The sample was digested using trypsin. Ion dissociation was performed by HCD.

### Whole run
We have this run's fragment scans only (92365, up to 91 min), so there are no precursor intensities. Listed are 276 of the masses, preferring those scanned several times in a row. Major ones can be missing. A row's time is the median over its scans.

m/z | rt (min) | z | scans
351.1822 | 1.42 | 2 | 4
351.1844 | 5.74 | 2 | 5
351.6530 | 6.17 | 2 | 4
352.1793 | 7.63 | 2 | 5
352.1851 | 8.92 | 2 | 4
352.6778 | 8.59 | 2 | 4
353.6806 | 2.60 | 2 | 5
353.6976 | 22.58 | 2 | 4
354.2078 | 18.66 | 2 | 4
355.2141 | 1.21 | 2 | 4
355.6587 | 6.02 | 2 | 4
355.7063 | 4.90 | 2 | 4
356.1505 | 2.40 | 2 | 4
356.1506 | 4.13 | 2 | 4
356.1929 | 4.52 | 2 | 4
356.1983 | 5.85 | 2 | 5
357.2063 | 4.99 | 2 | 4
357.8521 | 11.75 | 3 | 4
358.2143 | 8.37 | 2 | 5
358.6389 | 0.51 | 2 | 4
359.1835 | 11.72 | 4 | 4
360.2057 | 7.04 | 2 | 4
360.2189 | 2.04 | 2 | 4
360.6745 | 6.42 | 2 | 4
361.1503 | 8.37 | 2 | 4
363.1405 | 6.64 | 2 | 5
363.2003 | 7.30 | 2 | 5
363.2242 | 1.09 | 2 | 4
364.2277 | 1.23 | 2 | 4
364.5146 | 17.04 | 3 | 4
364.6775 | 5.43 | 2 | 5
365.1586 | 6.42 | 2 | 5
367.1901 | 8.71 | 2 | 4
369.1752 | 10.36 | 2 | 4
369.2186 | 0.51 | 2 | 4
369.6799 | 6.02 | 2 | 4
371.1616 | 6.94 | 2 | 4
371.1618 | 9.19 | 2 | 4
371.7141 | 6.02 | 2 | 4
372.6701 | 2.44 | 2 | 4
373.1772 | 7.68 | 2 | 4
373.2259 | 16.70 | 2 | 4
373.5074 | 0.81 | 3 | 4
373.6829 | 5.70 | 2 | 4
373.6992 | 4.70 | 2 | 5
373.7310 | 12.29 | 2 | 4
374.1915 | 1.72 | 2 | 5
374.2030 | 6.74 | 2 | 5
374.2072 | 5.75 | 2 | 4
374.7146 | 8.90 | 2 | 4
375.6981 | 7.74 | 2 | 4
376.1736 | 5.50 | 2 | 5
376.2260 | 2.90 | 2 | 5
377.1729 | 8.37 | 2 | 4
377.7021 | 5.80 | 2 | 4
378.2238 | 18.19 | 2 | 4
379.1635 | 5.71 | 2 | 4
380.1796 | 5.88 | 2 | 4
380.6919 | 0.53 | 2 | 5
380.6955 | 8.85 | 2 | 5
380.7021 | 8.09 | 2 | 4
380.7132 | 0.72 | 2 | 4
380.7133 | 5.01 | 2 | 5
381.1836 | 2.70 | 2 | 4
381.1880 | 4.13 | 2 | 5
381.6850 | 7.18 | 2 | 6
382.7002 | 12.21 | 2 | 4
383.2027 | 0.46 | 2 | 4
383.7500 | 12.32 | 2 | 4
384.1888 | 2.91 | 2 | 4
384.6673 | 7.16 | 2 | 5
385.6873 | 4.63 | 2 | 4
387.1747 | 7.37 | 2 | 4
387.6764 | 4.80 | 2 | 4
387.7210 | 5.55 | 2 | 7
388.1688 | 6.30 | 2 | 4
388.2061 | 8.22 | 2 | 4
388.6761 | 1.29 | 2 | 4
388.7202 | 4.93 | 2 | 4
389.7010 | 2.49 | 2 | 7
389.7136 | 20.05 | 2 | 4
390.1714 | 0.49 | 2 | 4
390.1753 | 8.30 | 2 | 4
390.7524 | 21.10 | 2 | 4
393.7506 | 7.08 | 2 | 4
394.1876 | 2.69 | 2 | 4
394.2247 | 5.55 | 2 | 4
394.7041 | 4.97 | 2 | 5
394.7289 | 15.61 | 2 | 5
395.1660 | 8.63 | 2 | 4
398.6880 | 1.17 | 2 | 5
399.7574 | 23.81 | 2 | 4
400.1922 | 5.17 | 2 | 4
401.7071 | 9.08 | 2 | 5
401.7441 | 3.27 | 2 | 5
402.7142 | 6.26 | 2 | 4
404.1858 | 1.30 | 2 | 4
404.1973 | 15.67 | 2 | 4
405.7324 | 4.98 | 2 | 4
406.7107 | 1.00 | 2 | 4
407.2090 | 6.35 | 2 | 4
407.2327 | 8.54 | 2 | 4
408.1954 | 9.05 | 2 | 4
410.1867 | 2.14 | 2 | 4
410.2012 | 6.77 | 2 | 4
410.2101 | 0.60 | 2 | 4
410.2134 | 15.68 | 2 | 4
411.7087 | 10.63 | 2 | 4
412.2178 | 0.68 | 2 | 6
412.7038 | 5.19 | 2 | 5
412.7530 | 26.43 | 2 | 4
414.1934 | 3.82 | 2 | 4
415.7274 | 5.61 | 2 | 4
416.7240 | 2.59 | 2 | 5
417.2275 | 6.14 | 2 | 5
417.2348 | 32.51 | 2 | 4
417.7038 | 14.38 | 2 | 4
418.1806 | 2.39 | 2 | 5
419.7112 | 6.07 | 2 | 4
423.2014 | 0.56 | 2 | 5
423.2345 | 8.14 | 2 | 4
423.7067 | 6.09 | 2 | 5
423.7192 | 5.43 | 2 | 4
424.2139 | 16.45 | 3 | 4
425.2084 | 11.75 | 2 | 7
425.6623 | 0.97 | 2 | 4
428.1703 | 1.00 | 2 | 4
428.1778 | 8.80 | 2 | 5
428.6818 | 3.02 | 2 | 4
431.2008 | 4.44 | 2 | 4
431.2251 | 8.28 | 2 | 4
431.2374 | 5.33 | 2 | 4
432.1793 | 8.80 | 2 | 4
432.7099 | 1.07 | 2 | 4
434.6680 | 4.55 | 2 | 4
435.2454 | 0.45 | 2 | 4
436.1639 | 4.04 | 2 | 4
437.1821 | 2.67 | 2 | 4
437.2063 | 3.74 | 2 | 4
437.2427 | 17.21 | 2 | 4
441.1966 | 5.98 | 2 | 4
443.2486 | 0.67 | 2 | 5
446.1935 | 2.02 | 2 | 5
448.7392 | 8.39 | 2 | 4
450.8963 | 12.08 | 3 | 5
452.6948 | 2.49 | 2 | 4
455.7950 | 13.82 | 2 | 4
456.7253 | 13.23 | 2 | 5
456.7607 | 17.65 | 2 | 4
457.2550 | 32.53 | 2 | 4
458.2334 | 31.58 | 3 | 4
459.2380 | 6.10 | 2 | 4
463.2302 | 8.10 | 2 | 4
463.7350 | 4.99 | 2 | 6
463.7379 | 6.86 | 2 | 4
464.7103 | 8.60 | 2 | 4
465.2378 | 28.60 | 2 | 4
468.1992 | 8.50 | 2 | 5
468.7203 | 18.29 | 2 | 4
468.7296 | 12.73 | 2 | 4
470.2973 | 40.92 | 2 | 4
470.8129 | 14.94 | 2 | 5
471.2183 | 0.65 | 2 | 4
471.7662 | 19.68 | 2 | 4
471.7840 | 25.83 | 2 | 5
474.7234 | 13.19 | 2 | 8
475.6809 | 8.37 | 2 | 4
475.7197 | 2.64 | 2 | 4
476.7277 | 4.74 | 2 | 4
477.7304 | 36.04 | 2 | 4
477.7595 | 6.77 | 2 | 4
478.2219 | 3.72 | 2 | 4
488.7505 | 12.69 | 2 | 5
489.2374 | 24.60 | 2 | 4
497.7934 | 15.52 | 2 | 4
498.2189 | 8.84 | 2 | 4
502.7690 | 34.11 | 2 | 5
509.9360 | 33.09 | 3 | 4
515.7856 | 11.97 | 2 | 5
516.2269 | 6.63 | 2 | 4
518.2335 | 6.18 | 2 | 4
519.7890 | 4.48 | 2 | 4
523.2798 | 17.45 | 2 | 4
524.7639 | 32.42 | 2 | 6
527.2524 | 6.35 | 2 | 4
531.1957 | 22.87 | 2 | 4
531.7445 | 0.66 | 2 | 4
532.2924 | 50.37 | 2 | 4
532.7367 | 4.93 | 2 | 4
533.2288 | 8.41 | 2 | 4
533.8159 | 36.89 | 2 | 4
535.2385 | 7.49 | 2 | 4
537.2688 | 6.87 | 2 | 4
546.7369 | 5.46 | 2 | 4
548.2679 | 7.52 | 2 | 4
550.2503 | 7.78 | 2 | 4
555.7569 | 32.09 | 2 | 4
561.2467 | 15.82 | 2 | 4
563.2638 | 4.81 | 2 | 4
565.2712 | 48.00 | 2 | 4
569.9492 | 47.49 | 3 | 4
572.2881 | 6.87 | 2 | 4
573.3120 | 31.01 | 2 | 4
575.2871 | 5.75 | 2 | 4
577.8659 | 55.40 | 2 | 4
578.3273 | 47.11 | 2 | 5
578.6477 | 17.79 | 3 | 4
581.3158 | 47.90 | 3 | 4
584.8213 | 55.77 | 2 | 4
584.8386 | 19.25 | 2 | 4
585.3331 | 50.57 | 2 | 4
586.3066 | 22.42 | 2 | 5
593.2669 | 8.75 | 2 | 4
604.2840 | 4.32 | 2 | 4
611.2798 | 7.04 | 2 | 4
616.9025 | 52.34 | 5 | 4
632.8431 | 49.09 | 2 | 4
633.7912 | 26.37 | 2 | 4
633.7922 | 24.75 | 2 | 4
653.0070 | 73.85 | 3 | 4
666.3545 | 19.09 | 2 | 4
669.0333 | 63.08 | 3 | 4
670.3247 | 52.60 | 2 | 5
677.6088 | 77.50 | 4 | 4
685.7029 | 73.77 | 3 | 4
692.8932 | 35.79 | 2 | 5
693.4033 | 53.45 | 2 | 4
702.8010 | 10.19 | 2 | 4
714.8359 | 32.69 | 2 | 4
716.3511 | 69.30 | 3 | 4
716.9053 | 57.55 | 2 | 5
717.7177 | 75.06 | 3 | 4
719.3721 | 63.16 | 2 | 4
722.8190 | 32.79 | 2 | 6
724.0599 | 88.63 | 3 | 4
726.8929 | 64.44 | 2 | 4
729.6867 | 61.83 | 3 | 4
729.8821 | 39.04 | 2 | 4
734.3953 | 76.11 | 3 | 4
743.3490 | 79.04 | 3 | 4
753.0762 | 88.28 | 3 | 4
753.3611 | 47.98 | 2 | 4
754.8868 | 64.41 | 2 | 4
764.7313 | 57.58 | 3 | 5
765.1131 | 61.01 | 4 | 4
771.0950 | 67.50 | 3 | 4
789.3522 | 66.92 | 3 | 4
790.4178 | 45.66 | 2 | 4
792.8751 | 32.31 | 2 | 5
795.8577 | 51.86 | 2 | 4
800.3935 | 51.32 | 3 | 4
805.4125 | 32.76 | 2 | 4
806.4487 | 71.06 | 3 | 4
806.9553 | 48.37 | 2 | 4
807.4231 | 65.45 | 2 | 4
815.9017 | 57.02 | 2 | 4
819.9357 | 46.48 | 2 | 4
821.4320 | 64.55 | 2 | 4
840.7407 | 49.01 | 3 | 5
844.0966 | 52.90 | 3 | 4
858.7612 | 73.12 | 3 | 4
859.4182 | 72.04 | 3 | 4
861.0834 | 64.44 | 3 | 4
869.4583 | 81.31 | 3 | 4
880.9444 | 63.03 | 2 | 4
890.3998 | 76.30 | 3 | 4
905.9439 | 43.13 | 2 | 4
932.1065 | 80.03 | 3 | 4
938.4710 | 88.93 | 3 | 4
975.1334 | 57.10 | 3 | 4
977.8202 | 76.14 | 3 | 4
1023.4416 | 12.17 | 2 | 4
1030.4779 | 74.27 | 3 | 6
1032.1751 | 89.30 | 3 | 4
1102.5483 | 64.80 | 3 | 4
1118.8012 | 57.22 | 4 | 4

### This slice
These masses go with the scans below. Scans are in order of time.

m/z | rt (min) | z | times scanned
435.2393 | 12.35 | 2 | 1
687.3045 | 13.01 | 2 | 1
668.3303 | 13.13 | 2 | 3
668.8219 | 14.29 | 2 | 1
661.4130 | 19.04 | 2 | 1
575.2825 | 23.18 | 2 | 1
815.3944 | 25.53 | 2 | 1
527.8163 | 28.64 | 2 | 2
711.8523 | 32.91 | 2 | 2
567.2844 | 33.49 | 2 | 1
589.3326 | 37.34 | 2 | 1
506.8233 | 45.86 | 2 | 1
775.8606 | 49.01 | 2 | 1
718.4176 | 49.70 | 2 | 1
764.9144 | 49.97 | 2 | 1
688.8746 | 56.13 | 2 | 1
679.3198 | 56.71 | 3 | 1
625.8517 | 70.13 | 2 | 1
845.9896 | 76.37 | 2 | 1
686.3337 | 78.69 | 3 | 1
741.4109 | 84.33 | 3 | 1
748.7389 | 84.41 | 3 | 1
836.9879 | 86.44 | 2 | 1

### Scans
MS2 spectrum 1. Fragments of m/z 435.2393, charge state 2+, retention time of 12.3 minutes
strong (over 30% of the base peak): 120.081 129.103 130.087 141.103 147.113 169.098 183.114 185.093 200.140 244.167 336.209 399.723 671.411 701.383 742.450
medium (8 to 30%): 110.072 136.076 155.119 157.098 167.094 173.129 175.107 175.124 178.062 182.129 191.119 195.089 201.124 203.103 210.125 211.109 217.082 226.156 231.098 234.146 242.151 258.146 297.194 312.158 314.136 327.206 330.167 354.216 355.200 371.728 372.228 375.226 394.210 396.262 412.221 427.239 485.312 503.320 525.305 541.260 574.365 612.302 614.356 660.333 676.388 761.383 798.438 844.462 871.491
Fragment matches:
- 147.113: y1+
- 244.167: y2+
- 372.228: y3+
- 485.312: y4+
- 614.356: y5+
- 701.383: y6+
- 798.438: y7+
- 399.723: y7++
- 169.098: b2+
- 129.103: y1-H2O+
- 130.087: y1-NH3+
- 226.156: y2-H2O+
- 354.216: y3-H2O+
- 355.200: y3-NH3+
- 141.103: a2+
- 312.158: internal-SEI-H2O
- 314.136: internal-PSE
- 330.167: internal-SEI
ID: APSEIQPK
ID confidence: 0.99

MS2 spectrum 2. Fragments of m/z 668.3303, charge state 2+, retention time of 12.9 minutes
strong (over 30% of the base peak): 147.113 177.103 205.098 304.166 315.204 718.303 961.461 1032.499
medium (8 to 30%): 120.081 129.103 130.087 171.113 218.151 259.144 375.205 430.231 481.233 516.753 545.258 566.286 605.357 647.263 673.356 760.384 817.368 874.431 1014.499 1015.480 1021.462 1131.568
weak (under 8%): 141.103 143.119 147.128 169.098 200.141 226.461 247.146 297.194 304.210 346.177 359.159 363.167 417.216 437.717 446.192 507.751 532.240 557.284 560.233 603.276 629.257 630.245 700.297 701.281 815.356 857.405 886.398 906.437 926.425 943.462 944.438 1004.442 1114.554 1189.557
Fragment matches:
- 147.113: y1+
- 218.151: y2+
- 315.204: y3+
- 430.231: y4+
- 545.258: y5+
- 673.356: y6+
- 760.384: y7+
- 874.431: y8+
- 437.717: y8++
- 961.461: y9+
- 481.233: y9++
- 1032.499: y10+
- 516.753: y10++
- 1131.568: y11+
- 566.286: y11++
- 205.098: b2+
- 304.166: b3+
- 375.205: b4+
- 906.437: b9+
- 1021.462: b10+
- 1189.557: b12+
- 129.103: y1-H2O+
- 130.087: y1-NH3+
- 200.141: y2-H2O+
- 297.194: y3-H2O+
- 857.405: y8-NH3+
- 944.438: y9-NH3+
- 1015.480: y10-NH3+
- 507.751: y10-H2O++
- 557.284: y11-H2O++
- 1004.442: b10-NH3+
- 177.103: a2+
- 141.103: internal-PA-CO
- 143.119: internal-VA-CO
- 169.098: internal-PA
- 171.113: internal-VA
- 247.146: internal-FV
- 359.159: internal-KDD
- 446.192: internal-SKDD
- 120.081: immonium F
ID: GFVASNSKDDPAK
ID confidence: 0.99

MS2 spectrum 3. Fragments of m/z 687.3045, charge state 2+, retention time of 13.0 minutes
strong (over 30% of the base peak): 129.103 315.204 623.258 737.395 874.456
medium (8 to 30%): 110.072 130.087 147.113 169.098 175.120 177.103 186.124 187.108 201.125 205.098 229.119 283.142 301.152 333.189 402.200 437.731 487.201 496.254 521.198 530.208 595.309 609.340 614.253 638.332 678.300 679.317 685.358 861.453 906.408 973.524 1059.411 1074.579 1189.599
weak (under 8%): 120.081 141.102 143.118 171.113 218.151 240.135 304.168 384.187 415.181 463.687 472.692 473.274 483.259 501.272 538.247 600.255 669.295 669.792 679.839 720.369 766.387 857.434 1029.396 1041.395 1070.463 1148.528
Compared with scan 2, this peptide measures about 37.95 Da heavier. Recurring here: scan 2's b2+, b3+, y1+, y2+ and y3+. Shifted by that mass: that scan's b10+ to 1059.411.
Fragment matches:
- 147.113: y1+
- 218.151: y2+
- 315.204: y3+
- 205.098: b2+
- 304.168: b3+
- 472.692: b9++
- 1059.411: b10+
- 530.208: b10++
- 614.253: b12++
- 129.103: y1-H2O+
- 130.087: y1-NH3+
- 201.125: y2-NH3+
- 463.687: b9-H2O++
- 1041.395: b10-H2O+
- 521.198: b10-H2O++
- 177.103: a2+
- 678.300: p-H2O++
- 120.081: immonium F
ID: GFVASNSKDDPAK and a calcium ion in place of two protons (+37.947 Da), position not fixed by the fragments
ID confidence: 0.90

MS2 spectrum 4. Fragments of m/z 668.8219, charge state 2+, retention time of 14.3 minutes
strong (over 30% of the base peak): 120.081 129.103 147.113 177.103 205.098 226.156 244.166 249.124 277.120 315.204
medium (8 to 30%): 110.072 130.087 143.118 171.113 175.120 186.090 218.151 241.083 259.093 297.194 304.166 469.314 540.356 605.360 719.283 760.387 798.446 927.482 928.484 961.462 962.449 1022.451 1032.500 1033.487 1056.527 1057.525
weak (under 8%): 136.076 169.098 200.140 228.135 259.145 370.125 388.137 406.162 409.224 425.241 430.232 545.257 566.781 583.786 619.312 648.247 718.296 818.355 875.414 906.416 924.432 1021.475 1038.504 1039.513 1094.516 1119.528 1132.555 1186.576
Compared with scan 2, the neutral mass is about 0.98 Da heavier. Shared peaks include scan 2's b2+, b3+, y1+, y2+, y3+, y4+, y5+ and y7+. Moved by the same mass: scan 2's b10+ to 1022.451, y8+ to 875.414, y9+ to 962.449, y10+ to 1033.487, y11+ to 1132.555.
Fragment matches:
- 147.113: y1+
- 218.151: y2+
- 315.204: y3+
- 430.232: y4+
- 545.257: y5+
- 760.387: y7+
- 875.414: y8+
- 962.449: y9+
- 1033.487: y10+
- 1132.555: y11+
- 566.781: y11++
- 205.098: b2+
- 304.166: b3+
- 1022.451: b10+
- 129.103: y1-H2O+
- 130.087: y1-NH3+
- 200.140: y2-H2O+
- 297.194: y3-H2O+
- 177.103: a2+
- 120.081: immonium F
ID: GFVASN[Deamidated]SKDDPAK
ID confidence: 0.99

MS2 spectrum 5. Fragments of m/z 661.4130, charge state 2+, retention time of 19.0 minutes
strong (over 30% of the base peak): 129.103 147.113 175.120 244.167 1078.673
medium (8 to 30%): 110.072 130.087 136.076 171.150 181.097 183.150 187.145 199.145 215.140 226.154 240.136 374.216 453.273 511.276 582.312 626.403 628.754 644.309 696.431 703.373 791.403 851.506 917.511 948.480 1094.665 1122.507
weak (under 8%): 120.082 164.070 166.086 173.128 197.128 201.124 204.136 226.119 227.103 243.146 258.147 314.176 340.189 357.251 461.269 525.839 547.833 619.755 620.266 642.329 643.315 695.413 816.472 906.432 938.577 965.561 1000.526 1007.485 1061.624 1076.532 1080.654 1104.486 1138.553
Fragment matches:
- 147.113: y1+
- 244.167: y2+
- 357.251: y3+
- 696.431: y6+
- 938.577: y8+
- 1094.665: y10+
- 547.833: y10++
- 626.403: b6+
- 1078.673: b10+
- 129.103: y1-H2O+
- 130.087: y1-NH3+
- 226.154: y2-H2O+
- 461.269: y8-NH3++
- 1061.624: b10-NH3+
- 340.189: internal-PEL
- 453.273: internal-PELL
ID: KVGVNKPELLPK
ID confidence: 0.99

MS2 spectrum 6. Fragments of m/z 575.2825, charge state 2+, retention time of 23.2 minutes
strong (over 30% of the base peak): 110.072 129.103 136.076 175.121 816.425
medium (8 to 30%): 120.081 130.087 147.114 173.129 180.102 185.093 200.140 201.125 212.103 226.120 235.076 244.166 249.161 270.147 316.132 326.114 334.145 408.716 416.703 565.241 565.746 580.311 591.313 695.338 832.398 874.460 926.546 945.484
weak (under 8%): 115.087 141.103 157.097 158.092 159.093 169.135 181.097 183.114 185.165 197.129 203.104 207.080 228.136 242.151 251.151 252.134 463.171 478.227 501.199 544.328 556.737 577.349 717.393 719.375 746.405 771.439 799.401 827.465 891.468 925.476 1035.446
Fragment matches:
- 175.121: y1+
- 478.227: y4+
- 591.313: y5+
- 719.375: y6+
- 816.425: y7+
- 408.716: y7++
- 235.076: b2+
- 334.145: b3+
- 158.092: y1-NH3+
- 799.401: y7-NH3+
- 270.147: b3-CH4SO+
- 316.132: b3-H2O+
- 207.080: a2+
ID: M[Oxidation]SVPQLTSDR
ID confidence: 0.99
Further peaks fit a co-eluting peptide: TTLHDLYER (2+, m/z 574.29): b2+ 203.104, y4+ 580.311, y5+ 695.338, y6+ 832.398, y7+ 945.484

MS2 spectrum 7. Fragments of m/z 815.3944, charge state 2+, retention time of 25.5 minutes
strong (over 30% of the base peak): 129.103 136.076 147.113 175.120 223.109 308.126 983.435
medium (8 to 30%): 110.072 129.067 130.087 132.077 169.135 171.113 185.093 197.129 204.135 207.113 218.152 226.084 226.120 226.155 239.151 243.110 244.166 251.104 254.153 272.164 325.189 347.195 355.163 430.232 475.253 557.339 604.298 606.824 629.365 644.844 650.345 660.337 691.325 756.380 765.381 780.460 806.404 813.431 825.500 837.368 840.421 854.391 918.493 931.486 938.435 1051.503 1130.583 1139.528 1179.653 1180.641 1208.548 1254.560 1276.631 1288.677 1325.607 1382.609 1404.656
Fragment matches:
- 147.113: y1+
- 204.135: y2+
- 660.337: y6+
- 931.486: y9+
- 1130.583: y11+
- 243.110: b2+
- 129.103: y1-H2O+
- 130.087: y1-NH3+
- 226.084: b2-NH3+
ID: NQQEAQSAINDLNGK
ID confidence: 0.90

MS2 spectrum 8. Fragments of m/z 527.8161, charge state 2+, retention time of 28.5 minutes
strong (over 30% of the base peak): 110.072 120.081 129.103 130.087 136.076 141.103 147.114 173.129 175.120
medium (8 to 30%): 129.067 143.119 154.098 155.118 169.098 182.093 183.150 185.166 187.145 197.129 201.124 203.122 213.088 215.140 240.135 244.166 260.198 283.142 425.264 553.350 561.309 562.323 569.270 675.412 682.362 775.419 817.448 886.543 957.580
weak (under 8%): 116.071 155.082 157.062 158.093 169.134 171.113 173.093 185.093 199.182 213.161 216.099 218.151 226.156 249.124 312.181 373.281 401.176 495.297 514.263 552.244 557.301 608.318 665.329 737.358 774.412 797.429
Fragment matches:
- 147.114: y1+
- 260.198: y2+
- 373.281: y3+
- 886.543: y8+
- 957.580: y9+
- 169.098: b2+
- 283.142: b3+
- 569.270: b6+
- 682.362: b7+
- 129.103: y1-H2O+
- 130.087: y1-NH3+
- 552.244: b6-NH3+
- 665.329: b7-NH3+
- 141.103: a2+
ID: PANTNALILK
ID confidence: 0.99

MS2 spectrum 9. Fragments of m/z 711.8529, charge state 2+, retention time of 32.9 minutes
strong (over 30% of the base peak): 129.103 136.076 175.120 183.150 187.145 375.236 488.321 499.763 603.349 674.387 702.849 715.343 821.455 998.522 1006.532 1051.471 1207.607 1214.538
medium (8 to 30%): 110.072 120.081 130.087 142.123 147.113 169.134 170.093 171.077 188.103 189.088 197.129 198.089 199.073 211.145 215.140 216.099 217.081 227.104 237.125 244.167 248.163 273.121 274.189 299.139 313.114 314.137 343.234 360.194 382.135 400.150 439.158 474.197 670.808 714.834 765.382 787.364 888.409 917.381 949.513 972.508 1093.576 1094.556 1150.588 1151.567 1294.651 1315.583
Fragment matches:
- 175.120: y1+
- 274.189: y2+
- 375.236: y3+
- 488.321: y4+
- 603.349: y5+
- 674.387: y6+
- 821.455: y7+
- 949.513: y8+
- 1006.532: y9+
- 1093.576: y10+
- 1150.588: y11+
- 1207.607: y12+
- 1294.651: y13+
- 216.099: b2+
- 273.121: b3+
- 474.197: b6+
- 198.089: b2-H2O+
- 199.073: b2-NH3+
- 313.114: b4-NH3+
- 400.150: b5-NH3+
- 917.381: b10-H2O+
- 188.103: a2+
- 702.849: p-H2O++
- 187.145: internal-IT-CO
- 197.129: internal-IT-H2O
- 215.140: internal-IT
- 120.081: immonium F
ID: QSGGSGQFADITVR
ID confidence: 0.99

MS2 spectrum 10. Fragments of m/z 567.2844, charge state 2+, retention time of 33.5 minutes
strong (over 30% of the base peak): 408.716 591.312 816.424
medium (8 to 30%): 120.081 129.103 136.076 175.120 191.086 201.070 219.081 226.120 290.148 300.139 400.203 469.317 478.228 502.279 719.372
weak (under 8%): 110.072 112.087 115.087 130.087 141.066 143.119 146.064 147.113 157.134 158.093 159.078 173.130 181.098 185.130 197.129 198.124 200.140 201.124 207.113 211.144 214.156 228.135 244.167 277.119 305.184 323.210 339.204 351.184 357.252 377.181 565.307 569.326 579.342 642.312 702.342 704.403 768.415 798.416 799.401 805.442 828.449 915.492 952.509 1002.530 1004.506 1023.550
Compared with scan 6, this peptide measures about 16.00 Da lighter. Shared peaks include scan 6's y1+, y4+, y5+, y6+, y7+ and y7++. Moved by the same mass: scan 6's b2+ to 219.081.
Fragment matches:
- 175.120: y1+
- 290.148: y2+
- 377.181: y3+
- 478.228: y4+
- 591.312: y5+
- 719.372: y6+
- 816.424: y7+
- 408.716: y7++
- 915.492: y8+
- 1002.530: y9+
- 219.081: b2+
- 158.093: y1-NH3+
- 702.342: y6-NH3+
- 351.184: y6-H2O++
- 798.416: y7-H2O+
- 799.401: y7-NH3+
- 400.203: y7-NH3++
- 201.070: b2-H2O+
- 300.139: b3-H2O+
- 191.086: a2+
- 197.129: internal-VP
- 198.124: internal-PQ-CO
- 226.120: internal-PQ
- 339.204: internal-PQL
- 642.312: internal-PQLTSD
- 112.087: immonium R-NH3
ID: MSVPQLTSDR
ID confidence: 0.99

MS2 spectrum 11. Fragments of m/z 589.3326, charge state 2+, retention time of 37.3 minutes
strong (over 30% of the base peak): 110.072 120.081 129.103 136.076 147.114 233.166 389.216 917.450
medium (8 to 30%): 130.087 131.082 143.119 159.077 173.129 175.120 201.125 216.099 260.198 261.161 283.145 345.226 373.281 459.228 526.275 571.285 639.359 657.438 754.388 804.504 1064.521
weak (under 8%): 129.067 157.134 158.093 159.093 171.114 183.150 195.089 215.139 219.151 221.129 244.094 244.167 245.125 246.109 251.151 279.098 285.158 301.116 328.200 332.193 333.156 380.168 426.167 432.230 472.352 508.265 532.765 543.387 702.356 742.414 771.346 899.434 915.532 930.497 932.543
Fragment matches:
- 147.114: y1+
- 260.198: y2+
- 373.281: y3+
- 472.352: y4+
- 543.387: y5+
- 657.438: y6+
- 804.504: y7+
- 932.543: y8+
- 159.077: b2+
- 246.109: b3+
- 129.103: y1-H2O+
- 130.087: y1-NH3+
- 915.532: y8-NH3+
- 131.082: a2+
- 285.158: internal-NAV
- 333.156: internal-FNA
- 120.081: immonium F
ID: TGSQFNAVILK
ID confidence: 0.99

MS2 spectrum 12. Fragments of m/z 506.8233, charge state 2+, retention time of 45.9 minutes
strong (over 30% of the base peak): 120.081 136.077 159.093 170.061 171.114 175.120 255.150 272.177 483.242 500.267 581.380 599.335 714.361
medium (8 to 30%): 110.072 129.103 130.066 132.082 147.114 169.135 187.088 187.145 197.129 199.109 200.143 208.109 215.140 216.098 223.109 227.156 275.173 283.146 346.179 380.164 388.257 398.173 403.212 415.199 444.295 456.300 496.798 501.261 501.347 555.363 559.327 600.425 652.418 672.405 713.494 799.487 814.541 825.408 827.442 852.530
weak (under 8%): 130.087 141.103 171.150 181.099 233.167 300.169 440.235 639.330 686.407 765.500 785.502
Fragment matches:
- 147.114: y1+
- 275.173: y3+
- 388.257: y4+
- 501.347: y5+
- 713.494: y7+
- 814.541: y8+
- 456.300: y9++
- 199.109: b2+
- 129.103: y1-H2O+
- 130.087: y1-NH3+
- 181.099: b2-H2O+
- 171.114: a2+
ID: TPTLVLLGAK
ID confidence: 0.90
Further peaks fit a co-eluting peptide: WIDVPPMR (2+, m/z 507.26): y1+ 175.120, y3+ 403.212, b3+ 415.199, y4+ 500.267, y5+ 599.335, y6+ 714.361, y7+ 827.442

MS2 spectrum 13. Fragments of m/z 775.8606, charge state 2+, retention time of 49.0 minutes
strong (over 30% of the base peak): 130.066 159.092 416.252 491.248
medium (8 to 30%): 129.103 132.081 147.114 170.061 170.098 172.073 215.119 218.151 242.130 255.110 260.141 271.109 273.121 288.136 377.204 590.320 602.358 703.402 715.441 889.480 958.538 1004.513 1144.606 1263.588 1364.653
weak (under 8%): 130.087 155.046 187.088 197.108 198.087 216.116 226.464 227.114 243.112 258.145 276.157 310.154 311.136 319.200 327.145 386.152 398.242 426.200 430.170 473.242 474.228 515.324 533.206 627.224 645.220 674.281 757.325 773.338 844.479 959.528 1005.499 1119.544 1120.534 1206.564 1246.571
Fragment matches:
- 147.114: y1+
- 276.157: y2+
- 377.204: y3+
- 491.248: y4+
- 590.320: y5+
- 703.402: y6+
- 889.480: y7+
- 1004.513: y8+
- 1119.544: y9+
- 1206.564: y10+
- 1263.588: y11+
- 1364.653: y12+
- 288.136: b2+
- 129.103: y1-H2O+
- 130.087: y1-NH3+
- 258.145: y2-H2O+
- 473.242: y4-H2O+
- 474.228: y4-NH3+
- 1246.571: y11-NH3+
- 327.145: b3-H2O+
- 260.141: a2+
- 159.092: immonium W
ID: WTGSDDWLVNTEK
ID confidence: 0.99
Further peaks fit a co-eluting peptide: GNTMWNELSVPTAK (2+, m/z 774.38): b2+ 172.073, y2+ 218.151, b3+ 273.121, y3+ 319.200, y4+ 416.252, y5+ 515.324, y6+ 602.358, y7+ 715.441, y8+ 844.479, y10+ 1144.606

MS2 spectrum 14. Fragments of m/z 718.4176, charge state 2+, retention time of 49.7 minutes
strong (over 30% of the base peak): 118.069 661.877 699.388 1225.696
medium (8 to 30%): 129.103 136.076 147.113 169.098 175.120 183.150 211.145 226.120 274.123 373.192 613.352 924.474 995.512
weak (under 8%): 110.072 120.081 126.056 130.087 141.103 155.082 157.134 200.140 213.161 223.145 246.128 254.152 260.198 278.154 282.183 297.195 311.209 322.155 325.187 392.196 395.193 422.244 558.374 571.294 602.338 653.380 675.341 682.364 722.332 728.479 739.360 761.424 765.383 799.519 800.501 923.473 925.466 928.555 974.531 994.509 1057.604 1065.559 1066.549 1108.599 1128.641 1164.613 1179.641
Fragment matches:
- 175.120: y1+
- 558.374: y5+
- 728.479: y7+
- 799.519: y8+
- 928.555: y9+
- 1057.604: y10+
- 1128.641: y11+
- 1225.696: y12+
- 613.352: y12++
- 661.877: y13++
- 211.145: b2+
- 183.150: a2+
- 141.103: internal-PA-CO
- 169.098: internal-PA
- 395.193: internal-PPAE
ID: IPPAEEAAVAALKR
ID confidence: 0.99

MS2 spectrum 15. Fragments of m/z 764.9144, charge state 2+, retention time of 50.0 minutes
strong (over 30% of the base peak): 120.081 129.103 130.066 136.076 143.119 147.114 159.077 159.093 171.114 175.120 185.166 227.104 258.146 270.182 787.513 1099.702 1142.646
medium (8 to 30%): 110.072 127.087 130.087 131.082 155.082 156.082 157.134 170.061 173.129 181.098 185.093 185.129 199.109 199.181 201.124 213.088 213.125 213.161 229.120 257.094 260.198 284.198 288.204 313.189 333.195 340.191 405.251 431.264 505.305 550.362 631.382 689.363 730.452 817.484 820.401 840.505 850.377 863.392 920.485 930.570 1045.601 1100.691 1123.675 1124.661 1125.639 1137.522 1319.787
Fragment matches: nothing assigned
ID: no peptide assigned

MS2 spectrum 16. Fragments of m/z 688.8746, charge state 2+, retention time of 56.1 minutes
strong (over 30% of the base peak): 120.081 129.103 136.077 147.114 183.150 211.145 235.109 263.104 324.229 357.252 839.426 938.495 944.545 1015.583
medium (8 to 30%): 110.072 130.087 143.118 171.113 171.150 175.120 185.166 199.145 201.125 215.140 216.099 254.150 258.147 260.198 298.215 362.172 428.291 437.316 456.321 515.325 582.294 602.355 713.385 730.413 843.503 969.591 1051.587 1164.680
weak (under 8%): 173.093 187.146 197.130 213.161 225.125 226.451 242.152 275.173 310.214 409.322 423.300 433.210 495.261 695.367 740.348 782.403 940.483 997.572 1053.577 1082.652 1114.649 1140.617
Fragment matches:
- 147.114: y1+
- 260.198: y2+
- 357.252: y3+
- 428.291: y4+
- 515.325: y5+
- 602.355: y6+
- 730.413: y7+
- 843.503: y8+
- 944.545: y9+
- 1015.583: y10+
- 1114.649: y11+
- 263.104: b2+
- 362.172: b3+
- 433.210: b4+
- 129.103: y1-H2O+
- 130.087: y1-NH3+
- 713.385: y7-NH3+
- 997.572: y10-H2O+
- 235.109: a2+
- 143.118: internal-VA-CO
- 171.113: internal-VA
- 173.093: internal-AT
- 183.150: internal-PI-CO
- 187.146: internal-TL-CO
- 197.130: internal-TL-H2O
- 211.145: internal-PI
- 215.140: internal-TL
- 216.099: internal-QS
- 242.152: internal-LQ
- 120.081: immonium F
ID: DFVATLQSSAPIK
ID confidence: 0.99

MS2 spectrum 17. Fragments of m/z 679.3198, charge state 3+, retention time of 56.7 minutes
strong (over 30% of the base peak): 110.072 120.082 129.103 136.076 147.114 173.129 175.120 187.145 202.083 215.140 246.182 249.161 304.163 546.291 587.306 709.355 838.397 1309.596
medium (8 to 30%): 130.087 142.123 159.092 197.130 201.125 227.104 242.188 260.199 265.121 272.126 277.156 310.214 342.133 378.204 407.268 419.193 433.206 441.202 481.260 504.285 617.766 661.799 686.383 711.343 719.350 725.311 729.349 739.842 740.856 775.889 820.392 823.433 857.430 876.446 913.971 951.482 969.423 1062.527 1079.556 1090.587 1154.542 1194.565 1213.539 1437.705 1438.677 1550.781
Fragment matches: nothing assigned
ID: no confident match

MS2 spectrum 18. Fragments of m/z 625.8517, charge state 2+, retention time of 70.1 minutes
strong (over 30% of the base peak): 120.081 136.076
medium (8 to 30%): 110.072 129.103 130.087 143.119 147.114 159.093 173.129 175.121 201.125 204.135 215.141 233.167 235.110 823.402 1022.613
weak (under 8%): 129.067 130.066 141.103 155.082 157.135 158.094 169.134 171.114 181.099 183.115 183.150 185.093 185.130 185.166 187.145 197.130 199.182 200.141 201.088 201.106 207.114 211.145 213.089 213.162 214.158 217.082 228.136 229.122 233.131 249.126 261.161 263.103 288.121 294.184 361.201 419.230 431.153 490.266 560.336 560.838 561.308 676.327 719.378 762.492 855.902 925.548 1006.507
Fragment matches:
- 175.121: y1+
- 762.492: y6+
- 925.548: y7+
- 1022.613: y8+
- 560.336: y9++
- 158.094: y1-NH3+
- 201.106: a2+
- 719.378: internal-PPYFTL
- 120.081: immonium F
- 136.076: immonium Y
- 560.838: y9++ M+1
ID: MPPYFTLLLR
ID confidence: 0.99

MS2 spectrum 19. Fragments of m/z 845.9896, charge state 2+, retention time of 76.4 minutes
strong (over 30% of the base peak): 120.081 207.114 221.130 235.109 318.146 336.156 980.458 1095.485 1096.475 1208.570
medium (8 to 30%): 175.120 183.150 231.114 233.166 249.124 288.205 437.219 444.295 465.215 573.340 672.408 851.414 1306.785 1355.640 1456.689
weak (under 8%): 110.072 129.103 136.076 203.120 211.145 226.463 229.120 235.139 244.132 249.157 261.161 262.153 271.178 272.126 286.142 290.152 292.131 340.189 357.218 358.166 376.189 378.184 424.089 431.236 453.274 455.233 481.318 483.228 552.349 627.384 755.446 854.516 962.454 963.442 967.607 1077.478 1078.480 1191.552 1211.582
Fragment matches:
- 175.120: y1+
- 288.205: y2+
- 627.384: y5+
- 755.446: y6+
- 854.516: y7+
- 967.607: y8+
- 1306.785: y11+
- 229.120: b2+
- 286.142: b3+
- 271.178: y2-NH3+
ID: IN[Deamidated]GVPIELVQPEILR
ID confidence: 0.90

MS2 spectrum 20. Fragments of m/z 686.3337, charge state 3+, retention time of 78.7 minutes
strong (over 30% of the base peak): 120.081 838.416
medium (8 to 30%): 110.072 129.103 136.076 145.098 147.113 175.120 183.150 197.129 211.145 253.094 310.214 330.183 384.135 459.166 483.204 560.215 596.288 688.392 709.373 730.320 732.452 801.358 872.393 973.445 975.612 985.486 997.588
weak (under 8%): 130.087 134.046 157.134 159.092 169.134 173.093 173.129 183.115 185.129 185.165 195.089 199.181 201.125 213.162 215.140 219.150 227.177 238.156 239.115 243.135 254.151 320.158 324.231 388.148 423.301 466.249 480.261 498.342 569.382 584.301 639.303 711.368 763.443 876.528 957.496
Fragment matches:
- 134.046: y1+
- 459.166: y4+
- 560.215: y5+
- 730.320: y7+
- 801.358: y8+
- 872.393: y9+
- 973.445: y10+
- 253.094: b2+
- 384.135: b3+
- 483.204: b4+
- 596.288: b5+
- 709.373: b6+
- 838.416: b7+
- 985.486: b8+
- 584.301: b10-H2O++
- 957.496: a8+
- 145.098: internal-TA-CO
- 173.093: internal-TA
- 173.129: internal-VT-CO
- 183.115: internal-VT-H2O
- 185.165: internal-VL-CO
- 195.089: internal-HG
- 197.129: internal-IT-H2O
- 199.181: internal-LL-CO
- 201.125: internal-VT
- 213.162: internal-VL
- 215.140: internal-IT
- 227.177: internal-LL
- 239.115: internal-TH
- 243.135: internal-LE
- 110.072: immonium H
- 120.081: immonium F
ID: DHMVLLEFVTAAGITHGMD
ID confidence: 0.99

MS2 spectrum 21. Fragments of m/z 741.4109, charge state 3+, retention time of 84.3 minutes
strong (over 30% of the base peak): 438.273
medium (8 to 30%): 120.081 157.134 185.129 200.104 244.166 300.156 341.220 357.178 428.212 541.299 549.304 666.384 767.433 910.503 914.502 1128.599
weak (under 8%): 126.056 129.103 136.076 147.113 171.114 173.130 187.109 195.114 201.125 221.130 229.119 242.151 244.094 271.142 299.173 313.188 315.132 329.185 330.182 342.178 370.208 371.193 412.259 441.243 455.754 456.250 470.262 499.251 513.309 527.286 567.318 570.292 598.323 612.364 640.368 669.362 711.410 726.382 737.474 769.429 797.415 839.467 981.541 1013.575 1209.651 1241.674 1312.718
Fragment matches:
- 147.113: y1+
- 244.166: y2+
- 341.220: y3+
- 171.114: y3++
- 438.273: y4+
- 567.318: y5+
- 666.384: y6+
- 767.433: y7+
- 914.502: y8+
- 1013.575: y9+
- 1128.599: y10+
- 1241.674: y11+
- 1312.718: y12+
- 185.129: b2+
- 300.156: b3+
- 371.193: b4+
- 428.212: b5+
- 541.299: b6+
- 640.368: b7+
- 711.410: b8+
- 839.467: b9+
- 910.503: b10+
- 981.541: b11+
- 1209.651: b13+
- 129.103: y1-H2O+
- 549.304: y5-H2O+
- 157.134: a2+
- 513.309: a6+
- 173.130: internal-TV-CO
- 195.114: internal-PP
- 200.104: internal-AQ
- 201.125: internal-TV
- 229.119: internal-LD
- 242.151: internal-AGI
- 244.094: internal-DAG
- 271.142: internal-AQA
- 299.173: internal-VAQ
- 342.178: internal-AQAA
- 357.178: internal-LDAG
- 370.208: internal-VAQA
- 412.259: internal-IVAQ
- 120.081: immonium F
ID: ALDAGIVAQAALDVFTVEPPPK
ID confidence: 0.90

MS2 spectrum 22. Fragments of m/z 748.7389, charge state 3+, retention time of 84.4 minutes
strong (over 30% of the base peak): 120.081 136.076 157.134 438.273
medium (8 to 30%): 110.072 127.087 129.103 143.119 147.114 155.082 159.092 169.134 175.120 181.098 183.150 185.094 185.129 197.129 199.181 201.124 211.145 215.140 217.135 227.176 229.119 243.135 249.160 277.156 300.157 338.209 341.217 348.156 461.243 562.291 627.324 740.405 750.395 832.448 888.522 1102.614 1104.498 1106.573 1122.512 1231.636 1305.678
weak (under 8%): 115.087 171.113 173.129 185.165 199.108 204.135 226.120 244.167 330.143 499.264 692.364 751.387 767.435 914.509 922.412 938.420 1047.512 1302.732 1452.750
Fragment matches:
- 147.114: y1+
- 244.167: y2+
- 341.217: y3+
- 171.113: y3++
- 438.273: y4+
- 767.435: y7+
- 914.509: y8+
- 185.129: b2+
- 300.157: b3+
- 1231.636: b13+
- 129.103: y1-H2O+
- 157.134: a2+
- 120.081: immonium F
ID: ALDAGIVAQAALDVFTVEPPPK plus a sodium ion in place of a proton (+21.982 Da), site not determined
ID confidence: 0.40

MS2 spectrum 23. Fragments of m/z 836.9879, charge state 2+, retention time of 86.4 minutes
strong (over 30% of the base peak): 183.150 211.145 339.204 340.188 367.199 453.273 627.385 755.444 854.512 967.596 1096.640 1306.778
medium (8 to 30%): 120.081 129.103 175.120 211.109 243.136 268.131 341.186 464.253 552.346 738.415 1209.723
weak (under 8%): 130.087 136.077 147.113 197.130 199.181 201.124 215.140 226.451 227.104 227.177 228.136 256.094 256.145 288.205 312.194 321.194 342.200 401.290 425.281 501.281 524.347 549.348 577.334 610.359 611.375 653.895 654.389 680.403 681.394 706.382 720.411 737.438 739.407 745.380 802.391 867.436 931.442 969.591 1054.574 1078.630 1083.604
Against scan 19, the neutral mass is about 18.00 Da lighter. The peaks in common include scan 19's y1+, y2+, y5+, y6+, y7+, y8+ and y11+. Moved by the same mass: that scan's b3+ to 268.131.
Fragment matches:
- 175.120: y1+
- 288.205: y2+
- 401.290: y3+
- 627.385: y5+
- 755.444: y6+
- 854.512: y7+
- 967.596: y8+
- 1096.640: y9+
- 1209.723: y10+
- 1306.778: y11+
- 653.895: y11++
- 211.109: b2+
- 268.131: b3+
- 367.199: b4+
- 464.253: b5+
- 577.334: b6+
- 706.382: b7+
- 610.359: y5-NH3+
- 737.438: y6-H2O+
- 738.415: y6-NH3+
- 1078.630: y9-H2O+
- 339.204: a4+
- 183.150: internal-PI-CO
- 197.130: internal-VP
- 199.181: internal-IL-CO
- 211.145: internal-PI
- 215.140: internal-IE-CO
- 227.104: internal-PE
- 227.177: internal-IL
- 228.136: internal-VQ
- 243.136: internal-IE
- 340.188: internal-PIE
- 453.273: internal-PIEL
- 680.403: internal-PIELVQ
ID: IN[Ammonia-loss]GVPIELVQPEILR
ID confidence: 0.70

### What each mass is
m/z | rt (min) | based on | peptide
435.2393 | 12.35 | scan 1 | APSEIQPK
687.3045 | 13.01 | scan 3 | GFVASNSKDDPAK + a calcium ion in place of two protons (+37.947 Da) (site open)
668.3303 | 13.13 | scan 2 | GFVASNSKDDPAK
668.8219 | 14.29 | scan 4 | GFVASN[Deamidated]SKDDPAK
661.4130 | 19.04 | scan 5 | KVGVNKPELLPK
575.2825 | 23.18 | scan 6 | M[Oxidation]SVPQLTSDR
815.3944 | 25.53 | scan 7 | NQQEAQSAINDLNGK
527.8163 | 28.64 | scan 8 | PANTNALILK
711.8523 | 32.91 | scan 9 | QSGGSGQFADITVR
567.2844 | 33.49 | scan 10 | MSVPQLTSDR
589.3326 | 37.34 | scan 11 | TGSQFNAVILK
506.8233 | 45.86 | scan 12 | TPTLVLLGAK
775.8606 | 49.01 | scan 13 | WTGSDDWLVNTEK
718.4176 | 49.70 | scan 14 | IPPAEEAAVAALKR
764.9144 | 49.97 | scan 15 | unknown
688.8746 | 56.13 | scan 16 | DFVATLQSSAPIK
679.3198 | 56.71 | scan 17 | unknown
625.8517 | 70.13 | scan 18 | MPPYFTLLLR
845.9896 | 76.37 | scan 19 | IN[Deamidated]GVPIELVQPEILR
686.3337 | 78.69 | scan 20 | DHMVLLEFVTAAGITHGMD
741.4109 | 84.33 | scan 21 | ALDAGIVAQAALDVFTVEPPPK
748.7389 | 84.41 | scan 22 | ALDAGIVAQAALDVFTVEPPPK + a sodium ion in place of a proton (+21.982 Da) (site open) (only a guess)
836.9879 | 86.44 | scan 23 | IN[Ammonia-loss]GVPIELVQPEILR (uncertain)